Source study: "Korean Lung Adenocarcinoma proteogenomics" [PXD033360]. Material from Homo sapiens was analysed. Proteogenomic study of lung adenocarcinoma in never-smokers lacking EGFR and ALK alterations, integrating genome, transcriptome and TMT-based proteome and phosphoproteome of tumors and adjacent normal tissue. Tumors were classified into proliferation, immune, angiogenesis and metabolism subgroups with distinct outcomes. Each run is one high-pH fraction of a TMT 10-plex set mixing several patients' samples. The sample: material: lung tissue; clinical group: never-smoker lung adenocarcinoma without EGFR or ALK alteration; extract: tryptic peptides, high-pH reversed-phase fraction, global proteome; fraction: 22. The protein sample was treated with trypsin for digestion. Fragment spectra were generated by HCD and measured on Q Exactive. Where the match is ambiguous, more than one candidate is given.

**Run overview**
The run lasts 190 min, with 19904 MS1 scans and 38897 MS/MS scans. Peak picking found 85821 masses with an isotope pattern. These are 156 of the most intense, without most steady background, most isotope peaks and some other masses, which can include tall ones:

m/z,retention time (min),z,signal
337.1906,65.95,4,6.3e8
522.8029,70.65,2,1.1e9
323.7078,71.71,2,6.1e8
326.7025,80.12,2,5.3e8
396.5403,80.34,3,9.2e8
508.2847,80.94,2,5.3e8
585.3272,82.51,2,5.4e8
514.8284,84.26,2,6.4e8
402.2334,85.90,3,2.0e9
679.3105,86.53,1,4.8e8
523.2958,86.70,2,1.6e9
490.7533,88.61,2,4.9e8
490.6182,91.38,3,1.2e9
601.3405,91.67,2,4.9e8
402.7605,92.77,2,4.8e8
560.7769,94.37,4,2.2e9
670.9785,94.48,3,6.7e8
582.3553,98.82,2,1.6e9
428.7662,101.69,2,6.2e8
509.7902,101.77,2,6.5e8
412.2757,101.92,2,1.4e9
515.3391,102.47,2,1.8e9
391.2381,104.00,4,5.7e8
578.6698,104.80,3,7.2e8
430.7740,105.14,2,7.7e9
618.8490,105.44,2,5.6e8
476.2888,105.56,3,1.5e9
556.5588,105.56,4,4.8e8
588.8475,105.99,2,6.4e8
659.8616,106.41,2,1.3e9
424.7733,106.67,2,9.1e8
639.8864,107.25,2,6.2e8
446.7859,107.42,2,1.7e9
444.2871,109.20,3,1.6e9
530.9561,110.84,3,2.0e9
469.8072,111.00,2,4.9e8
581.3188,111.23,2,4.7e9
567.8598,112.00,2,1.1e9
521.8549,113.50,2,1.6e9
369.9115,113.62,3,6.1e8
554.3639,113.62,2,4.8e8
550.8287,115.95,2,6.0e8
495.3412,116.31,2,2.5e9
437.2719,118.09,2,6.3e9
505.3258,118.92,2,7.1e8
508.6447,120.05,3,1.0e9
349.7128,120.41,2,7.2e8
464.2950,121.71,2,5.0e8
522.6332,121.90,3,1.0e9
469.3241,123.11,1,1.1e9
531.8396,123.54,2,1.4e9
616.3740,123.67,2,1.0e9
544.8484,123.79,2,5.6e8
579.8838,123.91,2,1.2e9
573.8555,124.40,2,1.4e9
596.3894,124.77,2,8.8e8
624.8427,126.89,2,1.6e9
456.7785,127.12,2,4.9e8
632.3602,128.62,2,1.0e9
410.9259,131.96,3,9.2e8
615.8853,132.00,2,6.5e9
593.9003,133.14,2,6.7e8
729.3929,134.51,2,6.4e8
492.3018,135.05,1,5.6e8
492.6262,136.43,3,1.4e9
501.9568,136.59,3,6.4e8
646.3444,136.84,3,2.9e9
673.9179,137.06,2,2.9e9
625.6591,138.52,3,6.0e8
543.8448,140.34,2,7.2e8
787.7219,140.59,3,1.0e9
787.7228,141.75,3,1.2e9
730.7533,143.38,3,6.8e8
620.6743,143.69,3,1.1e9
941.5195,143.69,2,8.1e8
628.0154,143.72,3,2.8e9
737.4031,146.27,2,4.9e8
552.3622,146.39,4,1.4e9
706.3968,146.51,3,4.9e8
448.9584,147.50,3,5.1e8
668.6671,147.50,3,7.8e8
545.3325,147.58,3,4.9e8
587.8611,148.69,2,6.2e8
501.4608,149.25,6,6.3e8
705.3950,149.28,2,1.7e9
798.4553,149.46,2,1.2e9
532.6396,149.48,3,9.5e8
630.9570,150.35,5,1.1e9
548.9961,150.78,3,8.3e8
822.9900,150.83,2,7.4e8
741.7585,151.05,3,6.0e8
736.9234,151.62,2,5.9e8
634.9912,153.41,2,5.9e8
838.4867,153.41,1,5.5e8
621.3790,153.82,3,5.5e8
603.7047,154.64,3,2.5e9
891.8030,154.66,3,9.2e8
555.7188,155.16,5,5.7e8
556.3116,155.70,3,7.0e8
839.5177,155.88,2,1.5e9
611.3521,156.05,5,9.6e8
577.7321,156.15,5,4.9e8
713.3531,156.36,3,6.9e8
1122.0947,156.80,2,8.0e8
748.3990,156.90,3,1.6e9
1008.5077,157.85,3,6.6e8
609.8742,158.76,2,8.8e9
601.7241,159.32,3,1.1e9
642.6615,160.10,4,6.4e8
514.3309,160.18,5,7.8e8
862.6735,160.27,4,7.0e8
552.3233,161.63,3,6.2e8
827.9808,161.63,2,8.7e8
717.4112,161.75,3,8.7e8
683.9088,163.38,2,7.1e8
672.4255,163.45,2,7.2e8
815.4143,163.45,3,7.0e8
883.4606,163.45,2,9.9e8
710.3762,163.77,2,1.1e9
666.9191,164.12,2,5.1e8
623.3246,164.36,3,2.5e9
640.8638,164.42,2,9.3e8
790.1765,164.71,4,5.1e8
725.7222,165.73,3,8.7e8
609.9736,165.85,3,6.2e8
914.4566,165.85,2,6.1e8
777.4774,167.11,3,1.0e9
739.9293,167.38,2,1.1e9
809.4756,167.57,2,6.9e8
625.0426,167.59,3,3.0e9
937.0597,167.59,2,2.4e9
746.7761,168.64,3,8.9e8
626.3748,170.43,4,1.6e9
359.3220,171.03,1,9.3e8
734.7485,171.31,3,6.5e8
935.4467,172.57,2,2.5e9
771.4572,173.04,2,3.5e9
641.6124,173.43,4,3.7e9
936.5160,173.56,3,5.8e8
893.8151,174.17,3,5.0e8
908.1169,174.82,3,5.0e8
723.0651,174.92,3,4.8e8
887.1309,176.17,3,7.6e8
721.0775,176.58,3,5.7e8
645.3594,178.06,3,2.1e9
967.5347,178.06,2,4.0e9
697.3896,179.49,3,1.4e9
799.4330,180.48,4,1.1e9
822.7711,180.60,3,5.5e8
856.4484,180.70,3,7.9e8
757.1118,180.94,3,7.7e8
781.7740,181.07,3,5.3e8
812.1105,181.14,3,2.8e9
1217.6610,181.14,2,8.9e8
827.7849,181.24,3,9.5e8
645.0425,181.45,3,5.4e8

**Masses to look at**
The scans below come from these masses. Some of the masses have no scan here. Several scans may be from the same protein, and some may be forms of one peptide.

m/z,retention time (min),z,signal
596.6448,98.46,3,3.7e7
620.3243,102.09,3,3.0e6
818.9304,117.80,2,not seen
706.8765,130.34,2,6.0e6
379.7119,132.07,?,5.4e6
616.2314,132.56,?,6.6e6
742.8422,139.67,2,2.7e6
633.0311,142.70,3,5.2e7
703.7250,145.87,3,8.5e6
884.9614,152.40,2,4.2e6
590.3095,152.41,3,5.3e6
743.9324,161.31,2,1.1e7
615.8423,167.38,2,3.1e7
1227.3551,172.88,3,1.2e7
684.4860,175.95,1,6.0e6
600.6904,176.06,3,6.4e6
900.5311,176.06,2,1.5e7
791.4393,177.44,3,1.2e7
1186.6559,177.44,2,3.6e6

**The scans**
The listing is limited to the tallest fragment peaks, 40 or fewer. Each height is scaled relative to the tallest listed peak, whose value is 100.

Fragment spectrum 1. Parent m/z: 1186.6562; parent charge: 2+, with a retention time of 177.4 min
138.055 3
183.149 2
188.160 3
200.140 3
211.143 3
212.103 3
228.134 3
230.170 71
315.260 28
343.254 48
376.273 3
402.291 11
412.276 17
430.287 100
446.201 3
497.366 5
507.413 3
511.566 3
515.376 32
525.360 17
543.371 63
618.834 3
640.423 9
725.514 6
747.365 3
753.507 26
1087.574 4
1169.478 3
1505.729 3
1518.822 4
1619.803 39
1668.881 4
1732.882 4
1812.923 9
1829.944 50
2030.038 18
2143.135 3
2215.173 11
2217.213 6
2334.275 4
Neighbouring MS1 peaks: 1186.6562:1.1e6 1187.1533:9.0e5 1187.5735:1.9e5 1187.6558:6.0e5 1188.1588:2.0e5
Match: (tmt)-ISLPLPNFSSLNLRETNLD, 0.90
From: Vimentin (VIM, P08670)
Peak annotations:
430.287 → b2
230.170 → cleaved tag
543.371 → b3
1829.944 → y16
343.254 → b1
1619.803 → y14
515.376 → a3
315.260 → a1
753.507 → b5
412.276 → b2-H2O
525.360 → b3-H2O
402.291 → a2
640.423 → b4
1812.923 → y16-NH3
725.514 → a5
1732.882 → y15
1087.574 → y9
1505.729 → y13-NH3
747.365 → y6
212.103 → int(PN)
228.134 → int(LN)
200.140 → int(LN-CO)
211.143 → int(LP)
446.201 → int(PNFS)
183.149 → int(LP-CO)

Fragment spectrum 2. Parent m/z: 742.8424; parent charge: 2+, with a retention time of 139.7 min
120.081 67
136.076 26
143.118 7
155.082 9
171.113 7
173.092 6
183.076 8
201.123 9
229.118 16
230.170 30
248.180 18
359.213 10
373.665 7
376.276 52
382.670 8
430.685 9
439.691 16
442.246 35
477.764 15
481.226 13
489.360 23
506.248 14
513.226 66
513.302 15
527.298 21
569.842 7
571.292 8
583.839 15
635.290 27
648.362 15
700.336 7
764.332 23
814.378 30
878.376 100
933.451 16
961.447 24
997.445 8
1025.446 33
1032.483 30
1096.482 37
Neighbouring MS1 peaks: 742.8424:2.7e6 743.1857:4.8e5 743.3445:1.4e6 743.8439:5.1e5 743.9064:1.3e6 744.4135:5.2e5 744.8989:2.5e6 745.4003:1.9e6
Match: (tmt)-EM(ox)EENFAVEAA, 0.99
From: Vimentin (VIM, P08670)
Peak annotations:
878.376 → b5
120.081 → imm F
1096.482 → b7
1025.446 → b6
230.170 → cleaved tag
814.378 → b5-CH4SO
1032.483 → b7-CH4SO
635.290 → b3
961.447 → b6-CH4SO
764.332 → b4
506.248 → b2
359.213 → b1
997.445 → a6
571.292 → b3-CH4SO
700.336 → b4-CH4SO

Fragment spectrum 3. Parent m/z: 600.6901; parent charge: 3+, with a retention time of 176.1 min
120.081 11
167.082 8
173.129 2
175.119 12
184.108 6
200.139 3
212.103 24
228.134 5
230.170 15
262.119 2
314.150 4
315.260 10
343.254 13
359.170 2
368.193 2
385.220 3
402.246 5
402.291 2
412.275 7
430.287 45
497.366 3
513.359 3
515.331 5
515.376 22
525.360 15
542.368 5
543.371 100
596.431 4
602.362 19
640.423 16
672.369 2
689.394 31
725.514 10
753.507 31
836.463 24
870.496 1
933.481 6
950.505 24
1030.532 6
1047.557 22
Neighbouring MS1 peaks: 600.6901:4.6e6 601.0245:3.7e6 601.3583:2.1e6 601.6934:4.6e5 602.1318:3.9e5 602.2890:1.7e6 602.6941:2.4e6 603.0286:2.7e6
Relative to scan 1, this peptide measures about 572.25 Da lighter. Shared peaks include scan 1's b1, b2, b3, b4 and b5. Shifted by that mass: scan 1's y6 to 175.119 (y1 here), y9 to 515.331 (y4 here), y14 to 1047.557 (y9 here).
Match: (tmt)-ISLPLPNFSSLNLR, 0.99
From: Vimentin (VIM, P08670)
Peak annotations:
543.371 → b3
430.287 → b2
753.507 → b5
689.394 → y6
212.103 → int(PN)
950.505 → y8
836.463 → y7
1047.557 → y9
515.376 → a3
602.362 → y5
640.423 → b4
230.170 → cleaved tag
525.360 → b3-H2O
343.254 → b1
175.119 → y1
120.081 → imm F
725.514 → a5
315.260 → a1
412.275 → b2-H2O
1030.532 → y9-NH3
933.481 → y8-NH3
184.108 → int(PN-CO)
228.134 → int(LN)
515.331 → y4
402.246 → y3
385.220 → y3-NH3
200.139 → int(LN-CO)
402.291 → a2
672.369 → y6-NH3
359.170 → int(PNF)
262.119 → int(NF)

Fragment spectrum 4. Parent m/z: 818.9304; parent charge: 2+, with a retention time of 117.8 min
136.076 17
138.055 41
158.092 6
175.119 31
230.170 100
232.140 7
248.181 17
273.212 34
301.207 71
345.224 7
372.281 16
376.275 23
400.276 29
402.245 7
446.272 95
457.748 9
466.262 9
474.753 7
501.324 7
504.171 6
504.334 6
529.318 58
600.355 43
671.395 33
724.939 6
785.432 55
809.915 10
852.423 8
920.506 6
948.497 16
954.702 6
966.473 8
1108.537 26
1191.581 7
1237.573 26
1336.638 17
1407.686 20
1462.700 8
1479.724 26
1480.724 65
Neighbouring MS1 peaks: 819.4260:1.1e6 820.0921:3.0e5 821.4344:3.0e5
Match: (tmt)-AVEAANYQDTIGR, 0.99
From: Vimentin (VIM, P08670)
Peak annotations:
230.170 → cleaved tag
446.272 → y4
301.207 → b1
529.318 → b3
785.432 → b6
600.355 → b4
273.212 → a1
671.395 → b5
175.119 → y1
400.276 → b2
1108.537 → y10
1237.573 → y11
1336.638 → y12
136.076 → imm Y
948.497 → b7
372.281 → a2
809.915 → precursor-H2O++
852.423 → y7
232.140 → y2
1191.581 → b9
345.224 → y3
501.324 → a3
920.506 → a7
158.092 → y1-NH3

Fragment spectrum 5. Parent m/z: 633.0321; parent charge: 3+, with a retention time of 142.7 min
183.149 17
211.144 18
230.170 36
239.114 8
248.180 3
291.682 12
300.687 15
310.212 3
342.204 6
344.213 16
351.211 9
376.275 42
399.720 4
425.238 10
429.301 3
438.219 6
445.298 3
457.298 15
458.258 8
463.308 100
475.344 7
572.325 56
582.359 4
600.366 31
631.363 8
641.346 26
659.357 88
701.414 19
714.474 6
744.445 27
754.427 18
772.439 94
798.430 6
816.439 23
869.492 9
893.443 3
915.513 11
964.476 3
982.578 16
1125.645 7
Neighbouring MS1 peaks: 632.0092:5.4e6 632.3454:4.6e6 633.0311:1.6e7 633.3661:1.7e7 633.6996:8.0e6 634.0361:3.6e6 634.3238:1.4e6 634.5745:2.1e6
Match: (tmt)-NLDSLPLVDTHSK(tmt), 0.99
From: Vimentin (VIM, P08670)
Peak annotations:
463.308 → y2
772.439 → b5
659.357 → b4
572.325 → b3
376.275 → y1
230.170 → cleaved tag
600.366 → y3
744.445 → a5
641.346 → b4-H2O
816.439 → y5
701.414 → y4
211.144 → int(LP)
754.427 → b5-H2O
183.149 → int(LP-CO)
344.213 → b1
982.578 → b7
300.687 → y3++
457.298 → b2
291.682 → y3-H2O++
915.513 → y6
425.238 → int(PLVD)
351.211 → y4++
869.492 → b6
458.258 → y6++
631.363 → a4
239.114 → int(TH)
1125.645 → y8
798.430 → y5-H2O
342.204 → y4-H2O++
582.359 → y3-H2O
399.720 → y5-H2O++
445.298 → y2-H2O
429.301 → a2
310.212 → int(PLV)

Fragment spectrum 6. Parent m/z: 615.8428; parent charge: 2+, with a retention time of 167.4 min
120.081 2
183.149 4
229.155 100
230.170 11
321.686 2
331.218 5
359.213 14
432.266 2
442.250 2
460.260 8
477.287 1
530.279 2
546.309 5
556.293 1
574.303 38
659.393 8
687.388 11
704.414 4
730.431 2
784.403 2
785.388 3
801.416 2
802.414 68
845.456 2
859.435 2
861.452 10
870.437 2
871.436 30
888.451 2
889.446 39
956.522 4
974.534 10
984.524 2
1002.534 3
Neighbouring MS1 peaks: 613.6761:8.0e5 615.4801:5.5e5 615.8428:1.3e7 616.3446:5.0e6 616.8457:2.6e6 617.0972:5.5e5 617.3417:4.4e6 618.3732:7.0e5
Match: (tmt)-ETNLDSLPL, 0.99
From: Vimentin (VIM, P08670)
Peak annotations:
229.155 → y2
802.414 → b5
889.446 → b6
574.303 → b3
871.436 → b6-H2O
359.213 → b1
230.170 → cleaved tag
687.388 → b4
861.452 → a6
974.534 → a7
659.393 → a4
460.260 → b2
546.309 → a3
331.218 → a1
785.388 → b5-NH3
1002.534 → b7
984.524 → b7-H2O
784.403 → b5-H2O
432.266 → a2
442.250 → b2-H2O
556.293 → b3-H2O

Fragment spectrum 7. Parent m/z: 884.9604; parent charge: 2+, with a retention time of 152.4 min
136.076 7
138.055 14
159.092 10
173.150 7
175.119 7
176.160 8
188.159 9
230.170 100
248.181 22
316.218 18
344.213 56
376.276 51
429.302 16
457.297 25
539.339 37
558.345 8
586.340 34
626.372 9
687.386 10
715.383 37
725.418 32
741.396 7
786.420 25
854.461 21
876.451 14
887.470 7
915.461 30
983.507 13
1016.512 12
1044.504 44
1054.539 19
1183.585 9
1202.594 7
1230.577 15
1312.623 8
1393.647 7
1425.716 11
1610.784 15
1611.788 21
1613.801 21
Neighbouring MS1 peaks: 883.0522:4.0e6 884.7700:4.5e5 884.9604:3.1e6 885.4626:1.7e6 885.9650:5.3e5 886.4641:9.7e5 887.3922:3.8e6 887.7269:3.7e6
Match: (tmt)-NLQ(deam)EAEEWYK(tmt), 0.99
From: Vimentin (VIM, P08670) (or a close relative)
Peak annotations:
230.170 → cleaved tag
344.213 → b1
376.276 → y1
1044.504 → b7
715.383 → b4
539.339 → y2
586.340 → b3
725.418 → y3
915.461 → b6
457.297 → b2
786.420 → b5
854.461 → y4
1054.539 → y6
316.218 → a1
429.302 → a2
1230.577 → b8
876.451 → precursor-NH3++
983.507 → y5
1016.512 → a7
1425.716 → y9
687.386 → a4
159.092 → imm W
1183.585 → y7
1312.623 → y8
558.345 → a3
887.470 → a6
136.076 → imm Y
1202.594 → a8
1393.647 → b9

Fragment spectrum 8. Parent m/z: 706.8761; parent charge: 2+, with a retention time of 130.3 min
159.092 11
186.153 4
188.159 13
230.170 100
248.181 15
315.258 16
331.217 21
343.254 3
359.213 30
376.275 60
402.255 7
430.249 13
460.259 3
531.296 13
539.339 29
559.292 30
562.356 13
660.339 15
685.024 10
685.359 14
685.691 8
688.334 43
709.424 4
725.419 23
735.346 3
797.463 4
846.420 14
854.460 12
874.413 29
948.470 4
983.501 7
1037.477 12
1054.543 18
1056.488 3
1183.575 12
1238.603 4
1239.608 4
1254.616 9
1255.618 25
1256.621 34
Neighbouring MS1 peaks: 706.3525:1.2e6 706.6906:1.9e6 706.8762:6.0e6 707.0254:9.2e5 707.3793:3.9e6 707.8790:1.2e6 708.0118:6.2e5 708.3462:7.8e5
Relative to scan 7, this peptide measures about 356.17 Da lighter. The peaks in common include that scan's y1, y2, y3, y4, y5 and y6. Moved by the same mass: scan 7's b4 to 359.213 (b1 here), b5 to 430.249 (b2 here), b6 to 559.292 (b3 here), b7 to 688.334 (b4 here), b8 to 874.413 (b5 here).
Match: (tmt)-EAEEWYK(tmt), 0.99
From: Vimentin (VIM, P08670) (or a close relative)
Peak annotations:
230.170 → cleaved tag
376.275 → y1
688.334 → b4
559.292 → b3
359.213 → b1
539.339 → y2
874.413 → b5
725.419 → y3
331.217 → a1
1054.543 → y6
660.339 → a4
846.420 → a5
430.249 → b2
531.296 → a3
1037.477 → b6
854.460 → y4
159.092 → imm W
983.501 → y5
402.255 → a2

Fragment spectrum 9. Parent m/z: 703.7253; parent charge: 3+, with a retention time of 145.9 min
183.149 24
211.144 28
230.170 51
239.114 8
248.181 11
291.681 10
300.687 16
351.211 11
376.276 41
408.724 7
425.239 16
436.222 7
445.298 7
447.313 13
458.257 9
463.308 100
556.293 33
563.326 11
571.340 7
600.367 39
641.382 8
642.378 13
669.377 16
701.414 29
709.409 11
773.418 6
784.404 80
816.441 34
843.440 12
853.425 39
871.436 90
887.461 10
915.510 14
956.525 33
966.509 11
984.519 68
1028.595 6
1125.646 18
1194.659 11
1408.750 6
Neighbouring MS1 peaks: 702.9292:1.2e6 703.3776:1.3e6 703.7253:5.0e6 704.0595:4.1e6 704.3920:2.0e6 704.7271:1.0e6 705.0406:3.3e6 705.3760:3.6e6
Compared with scan 5, the neutral mass is about 212.08 Da heavier. The peaks in common include that scan's y3, y3++, y4, y4++, y5, y6, y6++ and y8. Moved by the same mass: that scan's b1 to 556.293 (b3 here), b2 to 669.377 (b4 here), b3 to 784.404 (b5 here), b4 to 871.436 (b6 here), b5 to 984.519 (b7 here).
Match: (tmt)-E(-h2o)TNLDSLPLVDTHSK(tmt), 0.65; or (tmt)-ET(-h2o)NLDSLPLVDTHSK(tmt), 0.20
The fragments leave the site open.
From: Vimentin (VIM, P08670)
Peak annotations, assuming the first:
463.308 → y2
871.436 → b6
784.404 → b5
984.519 → b7
230.170 → cleaved tag
376.276 → y1
600.367 → y3
853.425 → b6-H2O
816.441 → y5
556.293 → b3
956.525 → a7
701.414 → y4
211.144 → int(LP)
183.149 → int(LP-CO)
1125.646 → y8
425.239 → int(PLVD)
669.377 → b4
300.687 → y3++
915.510 → y6
843.440 → a6
966.509 → b7-H2O
1194.659 → b9
563.326 → y8++
351.211 → y4++
291.681 → y3-H2O++
458.257 → y6++
239.114 → int(TH)
641.382 → a4
445.298 → y2-H2O
408.724 → y5++
1028.595 → y7
1408.750 → b11

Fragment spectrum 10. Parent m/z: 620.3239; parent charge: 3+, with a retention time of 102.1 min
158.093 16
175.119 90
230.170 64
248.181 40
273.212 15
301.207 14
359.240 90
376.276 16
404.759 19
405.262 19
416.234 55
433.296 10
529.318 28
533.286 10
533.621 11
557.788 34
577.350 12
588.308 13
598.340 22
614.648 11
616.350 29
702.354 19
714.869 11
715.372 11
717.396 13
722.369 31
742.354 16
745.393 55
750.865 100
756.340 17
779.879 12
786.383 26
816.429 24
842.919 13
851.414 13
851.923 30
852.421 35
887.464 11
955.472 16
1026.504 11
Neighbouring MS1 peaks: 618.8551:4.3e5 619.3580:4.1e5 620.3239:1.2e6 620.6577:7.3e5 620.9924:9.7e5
Match: (tmt)-ADLSEAANRNNDALR, 0.99
From: Vimentin (VIM, P08670)
Peak annotations:
750.865 → b12++
175.119 → y1
359.240 → y3
230.170 → cleaved tag
745.393 → b5
416.234 → b2
557.788 → y10++
722.369 → y13++
616.350 → b4
529.318 → b3
786.383 → b13++
816.429 → b6
598.340 → b4-H2O
702.354 → y6
158.093 → y1-NH3
955.472 → y8-NH3
742.354 → b12-NH3++
273.212 → a1
301.207 → b1
588.308 → y5
842.919 → b14++
717.396 → a5
779.879 → y14++
614.648 → precursor-NH3+++
887.464 → b7
1026.504 → y9-NH3

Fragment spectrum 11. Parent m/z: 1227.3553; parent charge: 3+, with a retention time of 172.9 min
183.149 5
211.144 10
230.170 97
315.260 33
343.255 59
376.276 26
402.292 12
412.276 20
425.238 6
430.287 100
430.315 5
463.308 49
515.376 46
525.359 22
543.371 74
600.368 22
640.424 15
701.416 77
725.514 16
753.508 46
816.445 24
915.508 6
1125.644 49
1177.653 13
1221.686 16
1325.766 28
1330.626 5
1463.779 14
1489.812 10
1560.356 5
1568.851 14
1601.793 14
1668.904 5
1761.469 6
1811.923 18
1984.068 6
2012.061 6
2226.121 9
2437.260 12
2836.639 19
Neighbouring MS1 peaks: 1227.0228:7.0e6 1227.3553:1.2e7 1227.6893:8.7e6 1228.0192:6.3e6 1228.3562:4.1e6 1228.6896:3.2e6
Match: (tmt)-ISLPLPNFSSLNLRETNLDSLPLVDTHSK(tmt) picked at isotope +1, 0.90
From: Vimentin (VIM, P08670)
Peak annotations:
430.287 → b2
230.170 → cleaved tag
701.416 → y4
543.371 → b3
343.255 → b1
463.308 → y2
1125.644 → y8
753.508 → b5
515.376 → a3
315.260 → a1
1325.766 → y10
376.276 → y1
816.445 → y5
600.368 → y3
525.359 → b3-H2O
412.276 → b2-H2O
725.514 → a5
640.424 → b4
1568.851 → y26++
1463.779 → y24++
1177.653 → b19++
402.292 → a2
211.144 → int(LP)
1489.812 → b25++
425.238 → int(PLVD)
915.508 → y6
183.149 → int(LP-CO)
1668.904 → y28++

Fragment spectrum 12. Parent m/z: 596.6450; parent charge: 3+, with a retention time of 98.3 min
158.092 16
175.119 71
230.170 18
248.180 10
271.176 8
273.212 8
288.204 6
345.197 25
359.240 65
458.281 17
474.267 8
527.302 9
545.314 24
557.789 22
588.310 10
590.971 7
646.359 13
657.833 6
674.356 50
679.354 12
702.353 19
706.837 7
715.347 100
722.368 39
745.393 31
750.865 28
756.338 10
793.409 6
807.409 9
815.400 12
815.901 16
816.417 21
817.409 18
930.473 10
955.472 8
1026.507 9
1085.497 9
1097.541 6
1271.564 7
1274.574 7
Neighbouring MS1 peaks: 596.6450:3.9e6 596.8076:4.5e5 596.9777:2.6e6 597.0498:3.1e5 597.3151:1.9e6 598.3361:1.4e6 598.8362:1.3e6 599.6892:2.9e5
Compared with scan 10, this peptide measures about 71.04 Da lighter. The peaks in common include that scan's y1, y3, y5, y6, y10++ and y13++. Shifted by that mass: scan 10's b2 to 345.197 (b1 here), b3 to 458.281 (b2 here), b4 to 545.314 (b3 here), b5 to 674.356 (b4 here), b6 to 745.393 (b5 here).
Match: (tmt)-DLSEAANRNNDALR, 0.99
From: Vimentin (VIM, P08670)
Peak annotations:
715.347 → b11++
175.119 → y1
359.240 → y3
674.356 → b4
722.368 → y13++
745.393 → b5
750.865 → b12++
345.197 → b1
545.314 → b3
557.789 → y10++
702.353 → y6
230.170 → cleaved tag
458.281 → b2
158.092 → y1-NH3
646.359 → a4
588.310 → y5
930.473 → b7
807.409 → b13++
527.302 → b3-H2O
1026.507 → y9-NH3
474.267 → y4
955.472 → y8-NH3
271.176 → y2-NH3
590.971 → precursor-NH3+++
706.837 → b11-NH3++
657.833 → b10++
288.204 → y2
1097.541 → y10-NH3

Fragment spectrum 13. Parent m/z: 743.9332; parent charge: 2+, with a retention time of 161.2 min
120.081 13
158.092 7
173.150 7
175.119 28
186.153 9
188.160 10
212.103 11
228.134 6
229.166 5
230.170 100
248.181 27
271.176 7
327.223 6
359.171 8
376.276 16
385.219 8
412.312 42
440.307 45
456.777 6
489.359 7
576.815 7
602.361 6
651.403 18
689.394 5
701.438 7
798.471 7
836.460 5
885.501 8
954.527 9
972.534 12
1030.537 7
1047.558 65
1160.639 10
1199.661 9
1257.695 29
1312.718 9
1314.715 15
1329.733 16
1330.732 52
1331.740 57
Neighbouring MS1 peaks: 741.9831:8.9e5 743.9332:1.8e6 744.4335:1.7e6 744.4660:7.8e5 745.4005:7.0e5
Against scan 3, this peptide measures about 313.20 Da lighter. The peaks in common include that scan's y1, y5, y6, y7 and y9. Moved by the same mass: that scan's b4 to 327.223 (b1 here), b5 to 440.307 (b2 here).
Match: (tmt)-PLPNFSSLNLR, 0.99
From: Vimentin (VIM, P08670)
Peak annotations:
230.170 → cleaved tag
1047.558 → y9
440.307 → b2
412.312 → a2
175.119 → y1
651.403 → b4
120.081 → imm F
972.534 → b7
212.103 → int(PN)
1160.639 → y10
954.527 → b7-H2O
1199.661 → b9
885.501 → b6
359.171 → int(PNF)
385.219 → y3-NH3
1030.537 → y9-NH3
798.471 → b5
271.176 → y2-NH3
158.092 → y1-NH3
228.134 → int(LN)
327.223 → b1
602.361 → y5
836.460 → y7
689.394 → y6

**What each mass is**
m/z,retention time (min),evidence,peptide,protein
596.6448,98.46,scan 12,(tmt)-DLSEAANRNNDALR,VIM
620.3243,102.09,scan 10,(tmt)-ADLSEAANRNNDALR,VIM
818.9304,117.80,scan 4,(tmt)-AVEAANYQDTIGR,VIM
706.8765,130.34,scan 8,(tmt)-EAEEWYK(tmt),VIM (or a close relative)
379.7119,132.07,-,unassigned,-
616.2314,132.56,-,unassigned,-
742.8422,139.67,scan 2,(tmt)-EM(ox)EENFAVEAA,VIM
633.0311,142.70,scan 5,(tmt)-NLDSLPLVDTHSK(tmt),VIM
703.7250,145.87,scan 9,(tmt)-E(-h2o)TNLDSLPLVDTHSK(tmt) (site uncertain),VIM
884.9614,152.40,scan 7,(tmt)-NLQ(deam)EAEEWYK(tmt),VIM (or a close relative)
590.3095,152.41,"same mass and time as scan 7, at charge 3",(tmt)-NLQ(deam)EAEEWYK(tmt),VIM (or a close relative)
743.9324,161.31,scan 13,(tmt)-PLPNFSSLNLR,VIM
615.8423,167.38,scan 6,(tmt)-ETNLDSLPL,VIM
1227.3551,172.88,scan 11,(tmt)-ISLPLPNFSSLNLRETNLDSLPLVDTHSK(tmt) picked at isotope +1,VIM
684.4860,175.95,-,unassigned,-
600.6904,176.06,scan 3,(tmt)-ISLPLPNFSSLNLR,VIM
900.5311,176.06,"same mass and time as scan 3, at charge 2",(tmt)-ISLPLPNFSSLNLR,VIM
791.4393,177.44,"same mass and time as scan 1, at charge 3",(tmt)-ISLPLPNFSSLNLRETNLD,VIM
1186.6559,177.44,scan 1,(tmt)-ISLPLPNFSSLNLRETNLD,VIM

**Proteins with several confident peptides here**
- Scans 1, 2, 3, 4, 5, 6, 7, 8, 9, 10, 11, 12 and 13: 13 peptides of Vimentin (VIM, P08670). These scans cover residues 283-292, 296-310, 346-364 and 411-439 of its 466 residues. 2 of the peptides could also come from a close relative.